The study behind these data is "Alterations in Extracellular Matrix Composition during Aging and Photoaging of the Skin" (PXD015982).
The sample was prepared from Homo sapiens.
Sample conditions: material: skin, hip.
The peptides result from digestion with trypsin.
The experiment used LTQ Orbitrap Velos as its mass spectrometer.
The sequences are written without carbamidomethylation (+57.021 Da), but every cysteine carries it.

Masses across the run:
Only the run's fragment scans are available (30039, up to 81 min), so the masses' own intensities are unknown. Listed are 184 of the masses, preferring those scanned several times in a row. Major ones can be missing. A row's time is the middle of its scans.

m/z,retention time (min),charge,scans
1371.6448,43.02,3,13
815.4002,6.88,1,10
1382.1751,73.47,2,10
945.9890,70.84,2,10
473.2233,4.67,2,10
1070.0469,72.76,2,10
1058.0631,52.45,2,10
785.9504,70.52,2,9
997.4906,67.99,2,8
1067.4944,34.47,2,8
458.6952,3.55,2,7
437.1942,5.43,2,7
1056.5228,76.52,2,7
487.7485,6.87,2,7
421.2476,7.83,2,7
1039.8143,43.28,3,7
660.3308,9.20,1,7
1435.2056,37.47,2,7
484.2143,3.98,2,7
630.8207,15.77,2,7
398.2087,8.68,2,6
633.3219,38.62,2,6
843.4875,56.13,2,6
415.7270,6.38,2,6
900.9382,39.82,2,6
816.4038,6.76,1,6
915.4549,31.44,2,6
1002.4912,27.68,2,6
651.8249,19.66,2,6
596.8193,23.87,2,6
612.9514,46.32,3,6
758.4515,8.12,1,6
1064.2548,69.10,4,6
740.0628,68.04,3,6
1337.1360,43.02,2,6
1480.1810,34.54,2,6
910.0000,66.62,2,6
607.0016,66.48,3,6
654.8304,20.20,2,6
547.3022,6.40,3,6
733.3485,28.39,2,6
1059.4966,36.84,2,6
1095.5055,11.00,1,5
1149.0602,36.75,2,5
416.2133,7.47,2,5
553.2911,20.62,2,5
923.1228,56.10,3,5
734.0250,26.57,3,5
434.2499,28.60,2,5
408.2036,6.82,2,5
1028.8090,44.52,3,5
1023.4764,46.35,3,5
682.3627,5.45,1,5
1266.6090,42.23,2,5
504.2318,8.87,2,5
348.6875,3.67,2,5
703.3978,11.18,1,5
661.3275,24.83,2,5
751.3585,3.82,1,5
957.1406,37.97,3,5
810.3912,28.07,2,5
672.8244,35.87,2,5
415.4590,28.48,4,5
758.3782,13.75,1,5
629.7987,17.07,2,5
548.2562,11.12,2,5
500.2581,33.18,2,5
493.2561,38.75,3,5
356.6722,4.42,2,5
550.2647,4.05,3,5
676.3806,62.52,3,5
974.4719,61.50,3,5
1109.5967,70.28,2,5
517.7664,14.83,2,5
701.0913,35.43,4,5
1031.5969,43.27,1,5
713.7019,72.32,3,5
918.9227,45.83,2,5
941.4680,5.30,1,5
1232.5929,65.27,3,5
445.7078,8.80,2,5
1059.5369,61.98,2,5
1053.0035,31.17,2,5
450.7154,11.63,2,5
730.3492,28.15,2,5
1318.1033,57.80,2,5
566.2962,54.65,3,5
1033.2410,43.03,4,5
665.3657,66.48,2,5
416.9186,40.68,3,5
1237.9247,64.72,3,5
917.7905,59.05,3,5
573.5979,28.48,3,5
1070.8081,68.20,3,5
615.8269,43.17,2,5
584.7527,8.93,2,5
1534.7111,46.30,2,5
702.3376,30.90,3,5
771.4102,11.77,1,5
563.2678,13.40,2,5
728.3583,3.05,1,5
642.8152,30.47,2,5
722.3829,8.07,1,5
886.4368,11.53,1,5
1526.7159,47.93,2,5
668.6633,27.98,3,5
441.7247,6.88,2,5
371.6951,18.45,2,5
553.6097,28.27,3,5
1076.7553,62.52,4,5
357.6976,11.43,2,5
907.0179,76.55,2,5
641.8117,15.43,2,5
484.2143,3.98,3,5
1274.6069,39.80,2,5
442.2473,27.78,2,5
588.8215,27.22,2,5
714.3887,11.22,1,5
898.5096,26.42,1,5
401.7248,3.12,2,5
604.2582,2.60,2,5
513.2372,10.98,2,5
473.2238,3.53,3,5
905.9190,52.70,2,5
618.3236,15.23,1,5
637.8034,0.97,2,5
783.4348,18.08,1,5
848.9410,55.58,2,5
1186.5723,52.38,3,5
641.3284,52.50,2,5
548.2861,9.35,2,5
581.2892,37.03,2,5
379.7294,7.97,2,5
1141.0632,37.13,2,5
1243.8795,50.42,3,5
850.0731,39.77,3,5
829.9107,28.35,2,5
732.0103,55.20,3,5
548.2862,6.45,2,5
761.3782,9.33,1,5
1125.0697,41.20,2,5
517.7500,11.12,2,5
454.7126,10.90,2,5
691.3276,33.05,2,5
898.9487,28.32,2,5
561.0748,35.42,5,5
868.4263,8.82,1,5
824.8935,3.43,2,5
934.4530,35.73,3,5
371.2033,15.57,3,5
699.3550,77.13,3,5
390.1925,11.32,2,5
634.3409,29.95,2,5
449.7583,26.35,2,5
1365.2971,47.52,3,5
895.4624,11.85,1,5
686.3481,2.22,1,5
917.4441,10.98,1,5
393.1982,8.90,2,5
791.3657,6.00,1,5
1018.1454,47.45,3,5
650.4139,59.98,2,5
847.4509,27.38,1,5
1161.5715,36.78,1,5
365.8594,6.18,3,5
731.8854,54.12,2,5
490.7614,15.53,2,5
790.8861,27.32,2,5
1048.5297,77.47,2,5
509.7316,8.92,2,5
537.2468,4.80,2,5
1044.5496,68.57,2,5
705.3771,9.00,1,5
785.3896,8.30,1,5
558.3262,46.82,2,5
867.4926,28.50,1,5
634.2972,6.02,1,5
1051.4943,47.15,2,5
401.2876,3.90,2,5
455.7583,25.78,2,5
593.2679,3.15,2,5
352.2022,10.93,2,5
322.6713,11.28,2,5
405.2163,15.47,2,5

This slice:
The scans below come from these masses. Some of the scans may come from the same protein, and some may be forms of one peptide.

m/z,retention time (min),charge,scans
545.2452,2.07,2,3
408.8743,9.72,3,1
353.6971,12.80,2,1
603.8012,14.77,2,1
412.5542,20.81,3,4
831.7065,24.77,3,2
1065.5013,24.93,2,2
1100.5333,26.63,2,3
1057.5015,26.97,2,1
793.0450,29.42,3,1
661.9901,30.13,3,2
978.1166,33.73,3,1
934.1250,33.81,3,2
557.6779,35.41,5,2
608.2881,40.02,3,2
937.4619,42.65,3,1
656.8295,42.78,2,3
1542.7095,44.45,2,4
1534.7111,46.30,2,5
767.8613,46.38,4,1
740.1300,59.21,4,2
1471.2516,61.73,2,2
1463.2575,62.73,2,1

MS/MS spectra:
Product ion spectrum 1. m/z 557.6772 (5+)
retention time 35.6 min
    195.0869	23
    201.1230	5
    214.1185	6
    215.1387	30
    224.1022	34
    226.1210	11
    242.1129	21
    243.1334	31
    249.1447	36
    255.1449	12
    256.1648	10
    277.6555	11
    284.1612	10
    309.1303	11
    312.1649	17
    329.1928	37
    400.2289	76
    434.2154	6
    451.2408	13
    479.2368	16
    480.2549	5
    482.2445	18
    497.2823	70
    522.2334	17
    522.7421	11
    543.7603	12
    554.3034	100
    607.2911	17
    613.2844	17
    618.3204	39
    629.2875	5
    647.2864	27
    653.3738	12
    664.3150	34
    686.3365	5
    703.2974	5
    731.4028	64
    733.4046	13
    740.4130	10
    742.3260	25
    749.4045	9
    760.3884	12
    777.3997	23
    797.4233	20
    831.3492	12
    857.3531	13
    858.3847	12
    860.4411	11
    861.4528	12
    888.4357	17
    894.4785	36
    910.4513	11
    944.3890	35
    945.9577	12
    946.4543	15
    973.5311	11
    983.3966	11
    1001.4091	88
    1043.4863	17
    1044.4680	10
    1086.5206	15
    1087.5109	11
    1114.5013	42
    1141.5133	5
Best candidate: GHNGLQGLP[Oxidation]GIAGHHGDQGAPGSVGPAGPR
Assignment confidence: medium, 65%
From: Collagen alpha-2(I) chain (COL1A2, P08123), if the peptide is right
Peak assignments:
329.19,y3 +GPR
400.23,y4 +A
497.28,y5 +P
249.14,y5 2+
554.30,y6 +G
277.66,y6 2+
653.37,y7 +V
797.42,y9 +GS
894.48,y10 +P
195.09,b2 +GH
309.13,b3 +N
479.24,b5 +GL
607.29,b6 +Q
664.32,b7 +G
777.40,b8 +L
945.96,b20 2+
255.14,y2-NH3
312.16,y3-NH3
480.25,y5-NH3
910.45,y20-H2O 2+
647.29,b7-NH3
451.24,a5
749.40,a8
224.10,int PGS-H2O
242.11,int PGS
284.16,int GLP[Oxidation]
946.45,b20 2+ M+1

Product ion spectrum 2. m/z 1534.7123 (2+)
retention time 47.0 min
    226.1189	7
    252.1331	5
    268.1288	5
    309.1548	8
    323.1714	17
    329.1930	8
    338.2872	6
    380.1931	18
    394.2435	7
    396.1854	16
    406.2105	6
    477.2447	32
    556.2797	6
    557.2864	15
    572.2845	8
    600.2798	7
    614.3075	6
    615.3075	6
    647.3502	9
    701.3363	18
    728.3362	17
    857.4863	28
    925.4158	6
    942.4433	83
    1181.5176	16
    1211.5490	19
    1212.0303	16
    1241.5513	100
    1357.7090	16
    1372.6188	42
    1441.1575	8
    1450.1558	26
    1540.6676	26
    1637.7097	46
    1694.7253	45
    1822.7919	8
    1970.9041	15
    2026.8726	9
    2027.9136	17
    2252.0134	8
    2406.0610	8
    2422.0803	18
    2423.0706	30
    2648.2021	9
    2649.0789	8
Best candidate: GLPGPPGAP[Oxidation]GPQGFQGPP[Oxidation]GEP[Oxidation]GEP[Oxidation]GASGPMGPR
Assignment confidence: very low, 35%
From: Collagen alpha-1(I) chain (COL1A1, P02452), if the peptide is right
Peak assignments:
329.19,y3 +GPR
557.29,y5 +PM
614.31,y6 +G
701.34,y7 +S
942.44,y10 +P[Oxidation]GA
1241.55,y13 +P[Oxidation]GE
1540.67,y16 +P[Oxidation]GE
1637.71,y17 +P
1694.73,y18 +G
1822.79,y19 +Q
2026.87,y21 +GF
2252.01,y23 +PQ
2422.08,y25 +P[Oxidation]G
1211.55,y25 2+
1372.62,y29 2+
647.35,b8
925.42,y10-NH3
1441.16,y31-NH3 2+
226.12,int PQ
252.13,int PGP
268.13,int P[Oxidation]GP
309.15,int GPPG
323.17,int PPGA
396.19,int P[Oxidation]GPQ
406.21,int PGPPG
477.24,int PGPPGA
600.28,int P[Oxidation]GPQGF
2423.07,y25 M+1

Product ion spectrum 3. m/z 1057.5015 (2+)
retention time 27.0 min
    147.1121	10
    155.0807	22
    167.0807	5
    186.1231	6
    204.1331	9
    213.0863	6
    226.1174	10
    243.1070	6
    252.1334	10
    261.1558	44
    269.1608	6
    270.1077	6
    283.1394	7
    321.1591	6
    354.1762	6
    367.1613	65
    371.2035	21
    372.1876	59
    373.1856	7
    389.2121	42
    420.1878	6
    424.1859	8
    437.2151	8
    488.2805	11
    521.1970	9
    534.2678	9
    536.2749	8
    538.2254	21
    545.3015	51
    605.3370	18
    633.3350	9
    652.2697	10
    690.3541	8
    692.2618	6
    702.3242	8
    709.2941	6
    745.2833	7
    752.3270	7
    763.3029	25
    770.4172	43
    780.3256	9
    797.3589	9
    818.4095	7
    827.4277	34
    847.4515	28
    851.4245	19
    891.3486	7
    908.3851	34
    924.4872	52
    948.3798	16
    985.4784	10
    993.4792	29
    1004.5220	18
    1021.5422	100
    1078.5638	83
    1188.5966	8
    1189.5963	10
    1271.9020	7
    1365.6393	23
Best candidate: GAPGPDGNNGAQGPPGPQGVQGGK
Assignment confidence: high, 99%
From: Collagen alpha-2(I) chain (COL1A2, P08123)
Peak assignments:
147.11,y1 +K
204.13,y2 +G
261.16,y3 +G
389.21,y4 +Q
488.28,y5 +V
545.30,y6 +G
770.42,y8 +PQ
827.43,y9 +G
924.49,y10 +P
1021.54,y11 +P
1078.56,y12 +G
993.48,y22 2+
226.12,b3 +GAP
283.14,b4 +G
780.33,b9
908.39,b11 +GA
186.12,y2-H2O
371.20,y4-H2O
372.19,y4-NH3
1004.52,y11-NH3
1189.60,y13-NH3
763.30,b9-NH3
891.35,b11-NH3
752.33,a9
155.08,int PG
213.09,int PD
243.11,int NGA
252.13,int PGP
270.11,int GPD
354.18,int AQGP
367.16,int PGPD
437.22,int PGPQG
534.27,int PPGPQG
538.23,int PGPDGN

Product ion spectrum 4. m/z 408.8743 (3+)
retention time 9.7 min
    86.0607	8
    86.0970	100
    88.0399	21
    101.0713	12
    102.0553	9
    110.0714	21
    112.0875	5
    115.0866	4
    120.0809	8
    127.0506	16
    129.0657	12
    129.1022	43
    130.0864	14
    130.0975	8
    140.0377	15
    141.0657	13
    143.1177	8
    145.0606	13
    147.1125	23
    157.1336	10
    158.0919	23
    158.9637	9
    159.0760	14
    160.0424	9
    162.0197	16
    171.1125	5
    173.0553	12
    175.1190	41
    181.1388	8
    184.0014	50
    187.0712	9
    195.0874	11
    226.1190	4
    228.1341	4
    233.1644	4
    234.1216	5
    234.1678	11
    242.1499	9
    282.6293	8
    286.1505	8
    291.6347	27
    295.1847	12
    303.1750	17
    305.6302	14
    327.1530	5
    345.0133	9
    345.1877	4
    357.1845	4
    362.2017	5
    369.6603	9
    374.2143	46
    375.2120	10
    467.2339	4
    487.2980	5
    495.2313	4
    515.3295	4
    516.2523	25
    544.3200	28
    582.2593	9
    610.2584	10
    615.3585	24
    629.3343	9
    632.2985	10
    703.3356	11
Best candidate: N[Deamidated]GDKGHAGLAGAR
Assignment confidence: high, 98%
From: Collagen alpha-2(I) chain (COL1A2, P08123)
Peak assignments:
175.12,y1 +R
303.18,y3 +GA
374.21,y4 +A
487.30,y5 +L
544.32,y6 +G
615.36,y7 +A
173.06,b2 +N[Deamidated]G
610.26,b6
305.63,b6 2+
369.66,b8 2+ +AG
158.09,y1-NH3
286.15,y3-NH3
357.18,y4-NH3
88.04,a1
145.06,a2
582.26,a6
101.07,int AG-CO
129.07,int AG
143.12,int GL-CO
171.11,int GL
195.09,int GH
242.15,int AGL
86.10,Imm-L/I
110.07,Imm-H
112.09,Imm-R-NH3

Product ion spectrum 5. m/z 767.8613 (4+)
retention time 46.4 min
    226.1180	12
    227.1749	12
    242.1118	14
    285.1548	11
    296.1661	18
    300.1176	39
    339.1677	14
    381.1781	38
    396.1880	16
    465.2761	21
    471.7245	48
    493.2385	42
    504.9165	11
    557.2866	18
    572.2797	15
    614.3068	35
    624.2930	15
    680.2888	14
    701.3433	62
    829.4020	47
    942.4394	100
Best candidate: GLP[Oxidation]GPP[Oxidation]GAPGPQGFQGPPGEP[Oxidation]GEP[Oxidation]GASGPMGPR
Assignment confidence: very low, 10%
Close rivals: GLP[Oxidation]GPP[Oxidation]GAPGPQGFQGPP[Oxidation]GEPGEP[Oxidation]GASGPMGPR, very low, 10%; GLP[Oxidation]GPP[Oxidation]GAP[Oxidation]GPQGFQGPPGEPGEP[Oxidation]GASGPMGPR, very low, 10%
From: Collagen alpha-1(I) chain (COL1A1, P02452), if the peptide is right
Peak assignments, assuming the first:
557.29,y5
614.31,y6 +G
701.34,y7 +S
829.40,y9 +GA
942.44,y10 +P[Oxidation]
471.72,y10 2+
226.12,int PQ
242.11,int P[Oxidation]GA
300.12,int GEP[Oxidation]
339.17,int PP[Oxidation]GA
381.18,int P[Oxidation]GPP[Oxidation]
396.19,int P[Oxidation]GAPG
493.24,int PP[Oxidation]GAPG

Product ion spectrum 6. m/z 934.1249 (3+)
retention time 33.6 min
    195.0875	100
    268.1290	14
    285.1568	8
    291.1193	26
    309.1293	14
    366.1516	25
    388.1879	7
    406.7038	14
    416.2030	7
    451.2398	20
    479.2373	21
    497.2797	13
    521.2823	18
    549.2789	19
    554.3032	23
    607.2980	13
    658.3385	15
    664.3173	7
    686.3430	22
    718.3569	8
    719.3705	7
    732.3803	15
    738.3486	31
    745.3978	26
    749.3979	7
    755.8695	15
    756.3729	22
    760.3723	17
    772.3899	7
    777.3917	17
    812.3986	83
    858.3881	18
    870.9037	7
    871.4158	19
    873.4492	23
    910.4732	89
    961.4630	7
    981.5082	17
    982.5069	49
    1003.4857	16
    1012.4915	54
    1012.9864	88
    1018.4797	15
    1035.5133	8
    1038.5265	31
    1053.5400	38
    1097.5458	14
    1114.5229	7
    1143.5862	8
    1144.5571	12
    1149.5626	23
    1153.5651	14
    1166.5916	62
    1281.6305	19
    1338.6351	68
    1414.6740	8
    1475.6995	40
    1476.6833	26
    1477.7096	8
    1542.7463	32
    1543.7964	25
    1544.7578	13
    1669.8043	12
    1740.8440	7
Best candidate: GHNGLQGLP[Oxidation]GIAGHHGDQGAP[Oxidation]GSVGPAGPR
Assignment confidence: medium, 70%
From: Collagen alpha-2(I) chain (COL1A2, P08123), if the peptide is right
Peak assignments:
497.28,y5
554.30,y6 +G
910.47,y10
981.51,y11 +A
1038.53,y12 +G
1166.59,y13 +Q
1281.63,y14 +D
1338.64,y15 +G
1475.70,y16 +H
738.35,y16 2+
1669.80,y18 +GH
1740.84,y19 +A
870.90,y19 2+
1012.49,y22 2+ +P[Oxidation]GI
1097.55,y24 2+ +GL
195.09,b2 +GH
309.13,b3 +N
366.15,b4 +G
479.24,b5 +L
607.30,b6 +Q
664.32,b7 +G
777.39,b8 +L
760.37,b16 2+
1149.56,y13-NH3
1003.49,y22-H2O 2+
291.12,b3-H2O
451.24,a5
285.16,int NGL
549.28,int P[Oxidation]GIAGH
1012.99,y22 2+ M+1

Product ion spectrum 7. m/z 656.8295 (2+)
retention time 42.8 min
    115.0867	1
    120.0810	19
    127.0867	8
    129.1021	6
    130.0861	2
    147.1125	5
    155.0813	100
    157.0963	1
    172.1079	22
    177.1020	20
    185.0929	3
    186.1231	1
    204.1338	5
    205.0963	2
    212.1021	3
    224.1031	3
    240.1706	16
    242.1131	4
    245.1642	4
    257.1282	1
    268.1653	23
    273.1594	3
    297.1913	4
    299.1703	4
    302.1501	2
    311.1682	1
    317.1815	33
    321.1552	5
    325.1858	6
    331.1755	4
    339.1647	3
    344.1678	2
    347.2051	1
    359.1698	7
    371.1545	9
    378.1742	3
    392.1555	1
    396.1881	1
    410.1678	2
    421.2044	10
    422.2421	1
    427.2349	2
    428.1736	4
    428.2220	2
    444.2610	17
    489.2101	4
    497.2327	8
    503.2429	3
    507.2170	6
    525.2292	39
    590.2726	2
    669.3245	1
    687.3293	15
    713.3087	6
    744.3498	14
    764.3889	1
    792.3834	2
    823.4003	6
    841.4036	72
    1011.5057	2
Best candidate: GFPGLPGPSGEP[Oxidation]GK
Assignment confidence: fairly high, 90%
From: Collagen alpha-1(I) chain (COL1A1, P02452) (or a close relative)
Peak assignments:
147.11,y1 +K
204.13,y2 +G
317.18,y3 +P[Oxidation]
503.24,y5 +GE
590.27,y6 +S
687.33,y7 +P
344.17,y7 2+
744.35,y8 +G
841.40,y9 +P
421.20,y9 2+
1011.51,y11 +GL
205.10,b2 +GF
302.15,b3 +P
359.17,b4 +G
129.10,y1-H2O
130.09,y1-NH3
186.12,y2-H2O
299.17,y3-H2O
669.32,y7-H2O
177.10,a2
331.18,a4
127.09,int PG-CO
155.08,int PG
157.10,int PS-CO
185.09,int PS
224.10,int GPS-H2O
242.11,int GPS
268.17,int PGL
325.19,int GLPG
339.16,int PGPS
371.15,int PSGE
396.19,int PGPSG
525.23,int PGPSGE
120.08,Imm-F

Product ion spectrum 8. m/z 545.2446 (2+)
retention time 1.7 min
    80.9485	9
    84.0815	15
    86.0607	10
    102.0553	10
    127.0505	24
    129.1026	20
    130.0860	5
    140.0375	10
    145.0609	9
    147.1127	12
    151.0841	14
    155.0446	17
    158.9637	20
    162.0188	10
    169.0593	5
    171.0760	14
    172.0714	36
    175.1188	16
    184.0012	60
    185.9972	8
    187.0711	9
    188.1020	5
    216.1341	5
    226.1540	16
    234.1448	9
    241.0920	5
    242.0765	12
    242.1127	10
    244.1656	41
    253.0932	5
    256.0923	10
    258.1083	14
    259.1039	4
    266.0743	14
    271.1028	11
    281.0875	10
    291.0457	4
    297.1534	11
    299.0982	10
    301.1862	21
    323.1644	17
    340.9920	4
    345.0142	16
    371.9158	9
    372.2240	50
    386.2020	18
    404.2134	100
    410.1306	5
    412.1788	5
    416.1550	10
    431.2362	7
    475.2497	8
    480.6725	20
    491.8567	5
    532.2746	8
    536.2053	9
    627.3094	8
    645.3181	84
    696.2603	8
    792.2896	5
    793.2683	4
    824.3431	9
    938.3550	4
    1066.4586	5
Best candidate: GNSGEP[Oxidation]GAP[Oxidation]GSK
Assignment confidence: medium, 75%
From: Collagen alpha-1(I) chain (COL1A1, P02452), if the peptide is right
Peak assignments:
147.11,y1 +K
234.14,y2 +S
404.21,y4 +P[Oxidation]G
475.25,y5 +A
532.27,y6 +G
645.32,y7 +P[Oxidation]
323.16,y7 2+
172.07,b2 +GN
259.10,b3 +S
129.10,y1-H2O
130.09,y1-NH3
216.13,y2-H2O
386.20,y4-H2O
627.31,y7-H2O
155.04,b2-NH3
241.09,b3-H2O
242.08,b3-NH3
299.10,b4-NH3
242.11,int P[Oxidation]GA
258.11,int P[Oxidation]GS
412.18,int P[Oxidation]GAP[Oxidation]G
84.08,Imm-K-NH3
102.06,Imm-E

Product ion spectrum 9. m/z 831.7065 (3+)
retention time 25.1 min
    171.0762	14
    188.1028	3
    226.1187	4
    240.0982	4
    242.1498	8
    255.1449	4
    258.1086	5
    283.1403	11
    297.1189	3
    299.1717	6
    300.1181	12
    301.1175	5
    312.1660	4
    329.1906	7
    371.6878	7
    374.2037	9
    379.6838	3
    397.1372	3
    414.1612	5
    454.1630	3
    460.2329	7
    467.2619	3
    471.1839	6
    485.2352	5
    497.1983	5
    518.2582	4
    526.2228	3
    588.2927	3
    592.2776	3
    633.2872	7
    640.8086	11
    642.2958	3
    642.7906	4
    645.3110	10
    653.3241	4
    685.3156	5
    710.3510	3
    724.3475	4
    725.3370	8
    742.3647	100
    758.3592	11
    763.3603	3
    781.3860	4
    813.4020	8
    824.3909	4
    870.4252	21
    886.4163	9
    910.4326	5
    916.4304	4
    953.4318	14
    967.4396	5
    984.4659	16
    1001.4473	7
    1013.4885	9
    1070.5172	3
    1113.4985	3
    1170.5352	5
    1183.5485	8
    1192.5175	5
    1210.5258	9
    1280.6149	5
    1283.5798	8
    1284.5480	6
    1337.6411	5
Best candidate: GDAGPAGP[Oxidation]KGEP[Oxidation]GSP[Oxidation]GENGAPGQMGPR
Assignment confidence: low, 45%
Close rivals: GDAGP[Oxidation]AGPKGEP[Oxidation]GSP[Oxidation]GENGAPGQMGPR, very low, 25%
From: Collagen alpha-1(I) chain (COL1A1, P02452), if the peptide is right
Peak assignments, assuming the first:
329.19,y3 +GPR
460.23,y4 +M
588.29,y5 +Q
645.31,y6 +G
742.36,y7 +P
371.69,y7 2+
813.40,y8 +A
870.43,y9 +G
984.47,y10 +N
1113.50,y11 +E
1170.54,y12 +G
1283.58,y13 +P[Oxidation]
642.30,y13 2+
301.12,b4
526.22,b7 +PAG
824.39,b10 +P[Oxidation]KG
953.43,b11 +E
1210.53,b14 +P[Oxidation]GS
255.14,y2-NH3
312.17,y3-NH3
725.34,y7-NH3
967.44,y10-NH3
633.29,y13-H2O 2+
1192.52,b14-H2O
171.08,int GP[Oxidation]
226.12,int AGP
240.10,int P[Oxidation]GS-H2O
242.15,int P[Oxidation]K
258.11,int P[Oxidation]GS
283.14,int PGQ
299.17,int GP[Oxidation]K
300.12,int GEP[Oxidation]
414.16,int P[Oxidation]GEN
467.26,int PAGP[Oxidation]K
471.18,int P[Oxidation]GENG

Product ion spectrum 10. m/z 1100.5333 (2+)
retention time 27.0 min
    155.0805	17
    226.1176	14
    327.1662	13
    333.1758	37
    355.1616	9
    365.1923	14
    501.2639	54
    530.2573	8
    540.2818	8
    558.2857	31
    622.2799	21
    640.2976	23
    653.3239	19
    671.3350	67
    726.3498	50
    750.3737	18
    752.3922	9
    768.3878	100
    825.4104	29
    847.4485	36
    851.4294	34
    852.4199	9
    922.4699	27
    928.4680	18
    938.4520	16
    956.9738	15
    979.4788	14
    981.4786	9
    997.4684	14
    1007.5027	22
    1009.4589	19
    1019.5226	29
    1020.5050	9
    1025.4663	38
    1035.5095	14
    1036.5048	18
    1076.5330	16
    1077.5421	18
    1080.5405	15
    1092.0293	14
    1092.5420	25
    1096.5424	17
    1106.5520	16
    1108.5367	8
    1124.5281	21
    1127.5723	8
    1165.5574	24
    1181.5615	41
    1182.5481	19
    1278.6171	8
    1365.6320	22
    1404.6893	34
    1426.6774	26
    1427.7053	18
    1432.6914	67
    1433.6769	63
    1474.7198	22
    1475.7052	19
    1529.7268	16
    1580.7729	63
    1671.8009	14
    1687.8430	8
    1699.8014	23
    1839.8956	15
Best candidate: GETGPAGRP[Oxidation]GEVGPPGPP[Oxidation]GPAGEK
Assignment confidence: medium, 75%
From: Collagen alpha-1(I) chain (COL1A1, P02452), if the peptide is right
Peak assignments:
333.18,y3 +GEK
501.26,y5 +PA
558.29,y6 +G
671.34,y7 +P[Oxidation]
768.39,y8 +P
825.41,y9 +G
922.47,y10 +P
1019.52,y11 +P
1076.53,y12 +G
1474.72,y16
1687.84,y18 +GR
928.47,y20 2+ +PA
956.97,y21 2+ +G
1007.50,y22 2+ +T
726.35,b8
1025.47,b11 +P[Oxidation]GE
1124.53,b12 +V
1181.56,b13 +G
1278.62,b14 +P
1432.69,b16 +PG
1529.73,b17 +P
1699.80,b19 +P[Oxidation]G
540.28,y6-H2O
653.32,y7-H2O
750.37,y8-H2O
530.26,y12-NH3 2+
997.47,a11
1096.54,a12
1404.69,a16
1671.80,a19
1092.03,p-NH3 2+
155.08,int GP
226.12,int GPA
327.17,int TGPA
355.16,int PAGE
1077.54,y12 M+1

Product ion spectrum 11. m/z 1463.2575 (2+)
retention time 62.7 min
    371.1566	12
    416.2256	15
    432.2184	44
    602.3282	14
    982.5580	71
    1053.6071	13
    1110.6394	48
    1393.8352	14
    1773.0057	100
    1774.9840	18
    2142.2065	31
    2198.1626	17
Best candidate: GPSGEAGTAGPP[Oxidation]GTPGPQGLLGAPGILGLP[Oxidation]GSR
Assignment confidence: very low, 35%
From: Collagen alpha-2(I) chain (COL1A2, P08123), if the peptide is right
Peak assignments:
432.22,y4
602.33,y6 +GL
982.56,y10
1053.61,y11 +A
1110.64,y12 +G
1393.84,y15 +GLL
1773.01,y19
2198.16,y24
371.16,int PSGE

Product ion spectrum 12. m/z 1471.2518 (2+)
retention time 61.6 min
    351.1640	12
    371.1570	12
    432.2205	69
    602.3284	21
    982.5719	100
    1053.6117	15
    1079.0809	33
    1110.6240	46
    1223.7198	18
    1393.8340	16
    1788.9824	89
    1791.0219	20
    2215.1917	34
Best candidate: GPSGEAGTAGPP[Oxidation]GTP[Oxidation]GPQGLLGAPGILGLP[Oxidation]GSR
Assignment confidence: very low, 35%
From: Collagen alpha-2(I) chain (COL1A2, P08123), if the peptide is right
Peak assignments:
432.22,y4
602.33,y6 +GL
982.57,y10
1053.61,y11 +A
1110.62,y12 +G
1223.72,y13 +L
1393.83,y15 +GL
1788.98,y19
1079.08,y23 2+
371.16,int PSGE

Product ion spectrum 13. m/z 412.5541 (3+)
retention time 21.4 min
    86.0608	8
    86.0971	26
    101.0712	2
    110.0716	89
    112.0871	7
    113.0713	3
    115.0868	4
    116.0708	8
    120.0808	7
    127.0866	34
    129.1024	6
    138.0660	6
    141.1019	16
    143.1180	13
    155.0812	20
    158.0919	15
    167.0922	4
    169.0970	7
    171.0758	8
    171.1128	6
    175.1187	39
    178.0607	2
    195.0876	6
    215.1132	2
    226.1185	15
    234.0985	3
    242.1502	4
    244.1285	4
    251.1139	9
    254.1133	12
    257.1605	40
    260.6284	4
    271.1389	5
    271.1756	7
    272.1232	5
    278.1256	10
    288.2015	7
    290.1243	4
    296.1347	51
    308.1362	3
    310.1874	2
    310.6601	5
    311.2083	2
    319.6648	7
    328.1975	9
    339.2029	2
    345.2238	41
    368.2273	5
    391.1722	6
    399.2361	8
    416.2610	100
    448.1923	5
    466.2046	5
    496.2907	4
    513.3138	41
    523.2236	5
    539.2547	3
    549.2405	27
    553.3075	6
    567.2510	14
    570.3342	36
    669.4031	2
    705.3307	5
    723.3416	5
Best candidate: TGHP[Oxidation]GTVGPAGIR
Assignment confidence: medium, 75%
From: Collagen alpha-2(I) chain (COL1A2, P08123), if the peptide is right
Peak assignments:
175.12,y1 +R
288.20,y2 +I
345.22,y3 +G
416.26,y4 +A
513.31,y5 +P
257.16,y5 2+
570.33,y6 +G
669.40,y7 +V
296.13,b3 +TGH
466.20,b5 +P[Oxidation]G
567.25,b6 +T
723.34,b8 +VG
158.09,y1-NH3
271.18,y2-NH3
328.20,y3-NH3
399.24,y4-NH3
496.29,y5-NH3
553.31,y6-NH3
278.13,b3-H2O
391.17,b4-H2O
448.19,b5-H2O
549.24,b6-H2O
705.33,b8-H2O
539.25,a6
127.09,int GP-CO
141.10,int PA-CO
143.12,int GI-CO
155.08,int GP
167.09,int GH-CO
169.10,int PA
171.08,int P[Oxidation]G
171.11,int GI
195.09,int GH
226.12,int GPA
242.15,int AGI
251.11,int HP[Oxidation]
254.11,int P[Oxidation]GT-H2O
272.12,int P[Oxidation]GT
308.14,int GHP[Oxidation]
339.20,int PAGI
86.10,Imm-L/I
110.07,Imm-H
112.09,Imm-R-NH3

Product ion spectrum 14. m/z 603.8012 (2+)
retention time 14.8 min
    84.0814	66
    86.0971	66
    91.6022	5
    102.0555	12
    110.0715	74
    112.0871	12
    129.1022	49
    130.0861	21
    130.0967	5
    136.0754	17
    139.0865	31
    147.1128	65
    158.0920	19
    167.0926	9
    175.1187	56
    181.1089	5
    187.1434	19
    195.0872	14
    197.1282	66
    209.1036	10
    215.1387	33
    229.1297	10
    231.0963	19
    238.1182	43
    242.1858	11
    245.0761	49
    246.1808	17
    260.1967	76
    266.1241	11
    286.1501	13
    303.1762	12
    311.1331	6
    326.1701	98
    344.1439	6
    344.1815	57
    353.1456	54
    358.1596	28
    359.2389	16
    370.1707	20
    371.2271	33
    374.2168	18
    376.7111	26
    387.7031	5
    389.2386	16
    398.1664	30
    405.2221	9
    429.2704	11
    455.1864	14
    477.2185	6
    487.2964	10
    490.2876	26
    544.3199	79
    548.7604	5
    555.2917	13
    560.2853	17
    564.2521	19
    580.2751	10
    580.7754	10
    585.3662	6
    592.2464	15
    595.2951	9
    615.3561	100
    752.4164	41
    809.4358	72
Compared with scan 4, the neutral mass is about 18.01 Da lighter. Shared peaks include scan 4's y1, y3, y4, y5, y6 and y7. Shifted by that mass: scan 4's b6 to 592.25.
Best candidate: N[Ammonia-loss]GDKGHAGLAGAR
Assignment confidence: fairly high, 90%
From: Collagen alpha-2(I) chain (COL1A2, P08123)
Peak assignments:
175.12,y1 +R
303.18,y3 +GA
374.22,y4 +A
487.30,y5 +L
544.32,y6 +G
615.36,y7 +A
752.42,y8 +H
376.71,y8 2+
809.44,y9 +G
405.22,y9 2+
555.29,y12 2+ +GDK
398.17,b4
455.19,b5 +G
592.25,b6 +H
158.09,y1-NH3
229.13,y2-NH3
286.15,y3-NH3
370.17,a4
564.25,a6
266.12,int GHA
84.08,Imm-K-NH3
86.10,Imm-L/I
110.07,Imm-H
112.09,Imm-R-NH3

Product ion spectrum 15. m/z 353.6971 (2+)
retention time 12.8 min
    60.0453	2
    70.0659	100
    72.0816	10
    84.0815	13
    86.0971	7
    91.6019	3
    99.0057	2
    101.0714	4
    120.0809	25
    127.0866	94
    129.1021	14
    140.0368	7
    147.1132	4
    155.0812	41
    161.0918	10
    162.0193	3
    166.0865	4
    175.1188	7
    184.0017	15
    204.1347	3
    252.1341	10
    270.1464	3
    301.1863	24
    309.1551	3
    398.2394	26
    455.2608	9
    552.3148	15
Best candidate: GPPGPPGK
Assignment confidence: high, 99%
From: Collagen alpha-1(I) chain (COL1A1, P02452) (or a close relative)
Peak assignments:
147.11,y1 +K
204.13,y2 +G
301.19,y3 +P
398.24,y4 +P
455.26,y5 +G
552.31,y6 +P
155.08,b2 +GP
252.13,b3 +P
309.16,b4 +G
129.10,y1-H2O
127.09,a2
70.07,Imm-P
84.08,Imm-K-NH3

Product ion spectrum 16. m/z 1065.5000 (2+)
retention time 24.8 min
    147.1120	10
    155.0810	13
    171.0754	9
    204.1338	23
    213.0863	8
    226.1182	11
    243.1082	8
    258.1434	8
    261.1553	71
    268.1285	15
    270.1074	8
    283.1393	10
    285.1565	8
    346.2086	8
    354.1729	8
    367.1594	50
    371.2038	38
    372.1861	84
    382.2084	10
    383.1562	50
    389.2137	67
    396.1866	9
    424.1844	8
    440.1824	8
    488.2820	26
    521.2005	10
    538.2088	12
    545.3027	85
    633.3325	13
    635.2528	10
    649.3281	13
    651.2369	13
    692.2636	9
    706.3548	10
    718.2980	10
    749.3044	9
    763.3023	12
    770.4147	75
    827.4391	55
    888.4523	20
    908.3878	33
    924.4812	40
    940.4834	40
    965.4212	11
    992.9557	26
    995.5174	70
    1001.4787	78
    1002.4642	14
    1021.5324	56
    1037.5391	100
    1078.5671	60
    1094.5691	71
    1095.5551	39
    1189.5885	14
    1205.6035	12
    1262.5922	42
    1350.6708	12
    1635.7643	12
Against scan 3, this peptide measures about 16.00 Da heavier. Recurring here: that scan's y1, y2, y3, y4, y5, y6, y8 and y9. Shifted by that mass, divided by the ion's charge: that scan's y10 to 940.48, y11 to 1037.54, y22 2+ to 1001.48.
Best candidate: GAPGPDGNNGAQGPP[Oxidation]GPQGVQGGK
Assignment confidence: medium, 70%
From: Collagen alpha-2(I) chain (COL1A2, P08123), if the peptide is right
Peak assignments:
147.11,y1 +K
204.13,y2 +G
261.16,y3 +G
389.21,y4 +Q
488.28,y5 +V
545.30,y6 +G
770.41,y8 +PQ
827.44,y9 +G
940.48,y10 +P[Oxidation]
1037.54,y11 +P
1350.67,y15
1001.48,y22 2+
226.12,b3 +GAP
283.14,b4 +G
908.39,b11
371.20,y4-H2O
372.19,y4-NH3
992.96,y22-NH3 2+
763.30,b9-NH3
155.08,int PG
171.08,int P[Oxidation]G
213.09,int PD
243.11,int NGA
268.13,int GPP[Oxidation]
270.11,int GPD
285.16,int QGV
367.16,int PGPD
382.21,int PQGV
396.19,int QGPP[Oxidation]
424.18,int PGPDG

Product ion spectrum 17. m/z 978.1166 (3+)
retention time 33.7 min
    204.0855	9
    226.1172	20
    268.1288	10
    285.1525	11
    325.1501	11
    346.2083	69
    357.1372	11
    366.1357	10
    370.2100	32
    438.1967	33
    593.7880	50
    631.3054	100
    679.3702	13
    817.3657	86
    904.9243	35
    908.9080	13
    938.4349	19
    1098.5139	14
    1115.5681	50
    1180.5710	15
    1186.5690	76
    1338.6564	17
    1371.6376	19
Best candidate: GEP[Oxidation]GPP[Oxidation]GPAGFAGPPGADGQP[Oxidation]GAKGEP[Oxidation]GDAGAK
Assignment confidence: very low, 30%
From: Collagen alpha-1(I) chain (COL1A1, P02452), if the peptide is right
Peak assignments:
346.21,y4
631.31,y7 +P[Oxidation]GD
817.37,y9 +GE
1186.57,y13
593.79,y13 2+
1371.64,y15 +GQ
904.92,y20 2+
357.14,b4
226.12,int GPA
268.13,int P[Oxidation]GP
325.15,int GPP[Oxidation]G
370.21,int P[Oxidation]GAK
438.20,int P[Oxidation]GPP[Oxidation]G

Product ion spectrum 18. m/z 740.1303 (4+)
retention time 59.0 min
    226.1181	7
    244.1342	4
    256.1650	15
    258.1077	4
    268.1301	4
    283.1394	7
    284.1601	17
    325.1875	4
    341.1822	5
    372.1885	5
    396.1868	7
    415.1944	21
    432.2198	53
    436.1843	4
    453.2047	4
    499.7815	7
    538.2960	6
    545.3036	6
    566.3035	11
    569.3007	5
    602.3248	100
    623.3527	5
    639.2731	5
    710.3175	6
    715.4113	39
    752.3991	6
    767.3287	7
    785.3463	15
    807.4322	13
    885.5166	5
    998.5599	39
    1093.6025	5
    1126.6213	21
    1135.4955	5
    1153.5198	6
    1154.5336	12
Best candidate: GPSGEAGTAGPP[Oxidation]GTP[Oxidation]GPQGLLGAP[Oxidation]GILGLP[Oxidation]GSR
Assignment confidence: very low, 35%
From: Collagen alpha-2(I) chain (COL1A2, P08123), if the peptide is right
Peak assignments:
432.22,y4
545.30,y5 +L
602.32,y6 +G
715.41,y7 +L
885.52,y9 +GI
998.56,y10 +P[Oxidation]
499.78,y10 2+
1126.62,y12 +GA
785.35,b10
1153.52,b14
415.19,y4-NH3
639.27,b8-H2O
710.32,b9-H2O
767.33,b10-H2O
1135.50,b14-H2O
226.12,int PQ
258.11,int GEA
268.13,int GPP[Oxidation]
283.14,int GPQ
284.16,int P[Oxidation]GI
341.18,int GLP[Oxidation]G
396.19,int P[Oxidation]GPQ

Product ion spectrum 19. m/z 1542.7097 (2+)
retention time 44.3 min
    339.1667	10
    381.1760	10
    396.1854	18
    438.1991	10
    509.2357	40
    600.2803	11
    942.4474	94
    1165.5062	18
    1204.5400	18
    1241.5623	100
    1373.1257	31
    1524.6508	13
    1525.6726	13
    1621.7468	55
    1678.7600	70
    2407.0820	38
Best candidate: GLP[Oxidation]GPP[Oxidation]GAP[Oxidation]GPQGFQGPPGEP[Oxidation]GEPGASGPM[Oxidation]GPR
Assignment confidence: very low, 20%
Close rivals: GLP[Oxidation]GP[Oxidation]P[Oxidation]GAPGPQGFQGPPGEP[Oxidation]GEP[Oxidation]GASGPMGPR, very low, 10%
From: Collagen alpha-1(I) chain (COL1A1, P02452), if the peptide is right
Peak assignments, assuming the first:
942.45,y10
1241.56,y13 +P[Oxidation]GE
1524.65,y16 +PGE
1621.75,y17 +P
1678.76,y18 +G
339.17,int PP[Oxidation]GA
381.18,int P[Oxidation]GPP[Oxidation]
438.20,int P[Oxidation]GPP[Oxidation]G
509.24,int P[Oxidation]GPP[Oxidation]GA
600.28,int P[Oxidation]GPQGF

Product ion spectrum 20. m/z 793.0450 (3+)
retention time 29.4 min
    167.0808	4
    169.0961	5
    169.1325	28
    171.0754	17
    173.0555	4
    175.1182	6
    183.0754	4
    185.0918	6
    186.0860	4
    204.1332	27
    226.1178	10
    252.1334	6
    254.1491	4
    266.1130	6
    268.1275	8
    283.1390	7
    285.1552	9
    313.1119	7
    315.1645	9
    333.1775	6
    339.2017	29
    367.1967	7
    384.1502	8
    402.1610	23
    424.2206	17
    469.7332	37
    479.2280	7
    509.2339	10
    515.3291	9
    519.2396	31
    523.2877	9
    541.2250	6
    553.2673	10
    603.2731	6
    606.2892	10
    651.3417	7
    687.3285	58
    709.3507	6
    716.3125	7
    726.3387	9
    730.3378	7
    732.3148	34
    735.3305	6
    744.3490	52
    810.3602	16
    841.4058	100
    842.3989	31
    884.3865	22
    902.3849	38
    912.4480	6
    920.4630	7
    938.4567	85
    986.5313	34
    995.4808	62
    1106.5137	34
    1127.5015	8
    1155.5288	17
Best candidate: unidentified

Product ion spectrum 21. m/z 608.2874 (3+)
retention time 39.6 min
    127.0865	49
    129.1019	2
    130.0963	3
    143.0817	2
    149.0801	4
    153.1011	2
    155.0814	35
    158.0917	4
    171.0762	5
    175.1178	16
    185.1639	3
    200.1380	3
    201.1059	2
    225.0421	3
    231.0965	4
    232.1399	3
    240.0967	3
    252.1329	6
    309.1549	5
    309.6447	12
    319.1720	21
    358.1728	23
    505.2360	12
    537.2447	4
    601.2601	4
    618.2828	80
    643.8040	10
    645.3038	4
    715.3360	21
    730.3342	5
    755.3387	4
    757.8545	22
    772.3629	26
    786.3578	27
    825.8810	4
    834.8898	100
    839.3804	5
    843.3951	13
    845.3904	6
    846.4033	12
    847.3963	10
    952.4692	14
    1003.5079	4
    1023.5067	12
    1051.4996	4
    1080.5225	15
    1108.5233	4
Best candidate: GPPGPMGPPGLAGPP[Oxidation]GESGR with a sodium ion in place of a proton (+21.982 Da) (unlocalised)
Assignment confidence: very low, 25%
Close rivals: GPPGPMGPP[Oxidation]GLAGPPGESGR, carrying a sodium ion in place of a proton (+21.982 Da) at an undetermined site, very low, 5%
From: Collagen alpha-1(I) chain (COL1A1, P02452), if the peptide is right
Peak assignments, assuming the first:
175.12,y1 +R
232.14,y2 +G
319.17,y3 +S
643.80,y14 2+
757.85,y16 2+ +PM
786.36,y17 2+ +G
834.89,y18 2+ +P
155.08,b2 +GP
252.13,b3 +P
309.15,b4 +G
537.24,b6 +PM
845.39,b10
158.09,y1-NH3
825.88,y18-H2O 2+
127.09,a2
143.08,int P[Oxidation]G-CO
171.08,int P[Oxidation]G

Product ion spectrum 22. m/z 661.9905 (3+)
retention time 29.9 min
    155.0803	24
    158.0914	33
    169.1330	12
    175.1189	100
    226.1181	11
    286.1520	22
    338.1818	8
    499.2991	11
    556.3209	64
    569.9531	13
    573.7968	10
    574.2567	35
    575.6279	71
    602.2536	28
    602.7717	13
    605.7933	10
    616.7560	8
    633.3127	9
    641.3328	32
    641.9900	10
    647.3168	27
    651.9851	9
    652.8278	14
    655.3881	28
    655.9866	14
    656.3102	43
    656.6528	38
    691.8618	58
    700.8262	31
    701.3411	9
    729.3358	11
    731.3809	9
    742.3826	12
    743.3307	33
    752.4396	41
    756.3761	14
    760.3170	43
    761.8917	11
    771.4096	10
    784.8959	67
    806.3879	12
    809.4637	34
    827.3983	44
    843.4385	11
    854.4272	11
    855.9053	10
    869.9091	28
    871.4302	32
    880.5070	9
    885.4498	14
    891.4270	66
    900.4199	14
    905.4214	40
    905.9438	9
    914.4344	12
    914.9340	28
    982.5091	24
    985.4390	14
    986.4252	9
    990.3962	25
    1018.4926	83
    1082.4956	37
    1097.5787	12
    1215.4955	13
Best candidate: no confident match

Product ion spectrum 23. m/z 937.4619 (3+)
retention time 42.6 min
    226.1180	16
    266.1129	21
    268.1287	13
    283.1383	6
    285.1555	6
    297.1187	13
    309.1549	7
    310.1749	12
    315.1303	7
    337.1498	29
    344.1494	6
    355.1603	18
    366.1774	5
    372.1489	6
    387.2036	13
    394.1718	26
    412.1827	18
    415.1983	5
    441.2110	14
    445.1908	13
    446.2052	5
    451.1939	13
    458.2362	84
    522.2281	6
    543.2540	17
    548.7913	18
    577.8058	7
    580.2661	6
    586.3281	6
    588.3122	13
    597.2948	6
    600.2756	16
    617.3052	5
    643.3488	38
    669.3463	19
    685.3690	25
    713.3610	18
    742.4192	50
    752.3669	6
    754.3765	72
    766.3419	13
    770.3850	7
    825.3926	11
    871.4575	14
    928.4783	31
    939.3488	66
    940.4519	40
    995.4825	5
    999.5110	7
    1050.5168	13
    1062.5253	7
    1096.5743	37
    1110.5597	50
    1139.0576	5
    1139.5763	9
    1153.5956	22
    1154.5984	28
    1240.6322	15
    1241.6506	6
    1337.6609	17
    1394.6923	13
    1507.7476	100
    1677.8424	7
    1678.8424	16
Best candidate: GEQGPPGPPGFQGLPGPSGPAGEVGKPGER
Assignment confidence: fairly high, 90%
From: Collagen alpha-2(I) chain (COL1A2, P08123)
Peak assignments:
458.24,y4
586.33,y5 +K
643.35,y6 +G
742.42,y7 +V
871.46,y8 +E
928.48,y9 +G
999.51,y10 +A
1096.57,y11 +P
548.79,y11 2+
1153.60,y12 +G
1240.63,y13 +S
1337.66,y14 +P
669.35,y14 2+
1394.69,y15 +G
315.13,b3 +GEQ
372.15,b4 +G
441.21,y4-NH3
285.16,y5-NH3 2+
297.12,b3-H2O
451.19,b5-H2O
226.12,int GPA
283.14,int QGP
309.15,int GPPG
355.16,int PAGE
412.18,int EQGP
1154.60,y12 M+1

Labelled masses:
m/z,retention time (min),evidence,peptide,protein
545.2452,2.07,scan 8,GNSGEP[Oxidation]GAP[Oxidation]GSK (uncertain),"COL1A1, if the peptide is right"
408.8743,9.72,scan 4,N[Deamidated]GDKGHAGLAGAR,COL1A2
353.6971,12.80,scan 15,GPPGPPGK,COL1A1 (or a close relative)
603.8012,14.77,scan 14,N[Ammonia-loss]GDKGHAGLAGAR,COL1A2
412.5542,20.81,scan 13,TGHP[Oxidation]GTVGPAGIR (uncertain),"COL1A2, if the peptide is right"
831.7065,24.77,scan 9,GDAGPAGP[Oxidation]KGEP[Oxidation]GSP[Oxidation]GENGAPGQMGPR (only a guess),"COL1A1, if the peptide is right"
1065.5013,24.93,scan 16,GAPGPDGNNGAQGPP[Oxidation]GPQGVQGGK (uncertain),"COL1A2, if the peptide is right"
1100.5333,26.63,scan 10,GETGPAGRP[Oxidation]GEVGPPGPP[Oxidation]GPAGEK (uncertain),"COL1A1, if the peptide is right"
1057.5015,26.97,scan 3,GAPGPDGNNGAQGPPGPQGVQGGK,COL1A2
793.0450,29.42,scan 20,unknown,-
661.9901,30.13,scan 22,unknown,-
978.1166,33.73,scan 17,GEP[Oxidation]GPP[Oxidation]GPAGFAGPPGADGQP[Oxidation]GAKGEP[Oxidation]GDAGAK (only a guess),"COL1A1, if the peptide is right"
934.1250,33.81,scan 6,GHNGLQGLP[Oxidation]GIAGHHGDQGAP[Oxidation]GSVGPAGPR (uncertain),"COL1A2, if the peptide is right"
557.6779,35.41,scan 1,GHNGLQGLP[Oxidation]GIAGHHGDQGAPGSVGPAGPR (uncertain),"COL1A2, if the peptide is right"
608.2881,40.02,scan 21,"GPPGPMGPPGLAGPP[Oxidation]GESGR plus a sodium ion in place of a proton (+21.982 Da), site not determined (only a guess)","COL1A1, if the peptide is right"
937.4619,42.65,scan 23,GEQGPPGPPGFQGLPGPSGPAGEVGKPGER,COL1A2
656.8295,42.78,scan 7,GFPGLPGPSGEP[Oxidation]GK,COL1A1 (or a close relative)
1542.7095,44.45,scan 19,GLP[Oxidation]GPP[Oxidation]GAP[Oxidation]GPQGFQGPPGEP[Oxidation]GEPGASGPM[Oxidation]GPR (only a guess),"COL1A1, if the peptide is right"
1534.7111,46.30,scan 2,GLPGPPGAP[Oxidation]GPQGFQGPP[Oxidation]GEP[Oxidation]GEP[Oxidation]GASGPMGPR (only a guess),"COL1A1, if the peptide is right"
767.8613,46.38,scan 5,GLP[Oxidation]GPP[Oxidation]GAPGPQGFQGPPGEP[Oxidation]GEP[Oxidation]GASGPMGPR (only a guess),"COL1A1, if the peptide is right"
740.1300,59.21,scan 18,GPSGEAGTAGPP[Oxidation]GTP[Oxidation]GPQGLLGAP[Oxidation]GILGLP[Oxidation]GSR (only a guess),"COL1A2, if the peptide is right"
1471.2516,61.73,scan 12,GPSGEAGTAGPP[Oxidation]GTP[Oxidation]GPQGLLGAPGILGLP[Oxidation]GSR (only a guess),"COL1A2, if the peptide is right"
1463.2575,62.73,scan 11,GPSGEAGTAGPP[Oxidation]GTPGPQGLLGAPGILGLP[Oxidation]GSR (only a guess),"COL1A2, if the peptide is right"

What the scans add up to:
- Scans 3, 4, 14 and 23: 3 peptides of Collagen alpha-2(I) chain (COL1A2, P08123). These scans cover residues 507-573 of its 1366 residues. Scans 1, 6, 11, 12, 13, 16 and 18 may belong here too.
- Scans 7 and 15: 2 peptides of Collagen alpha-1(I) chain (COL1A1, P02452). These scans cover residues 221-228 and 971-984 of its 1464 residues. Each could also come from a close relative. Scans 2, 5, 8, 9, 10, 17, 19 and 21 may belong here too.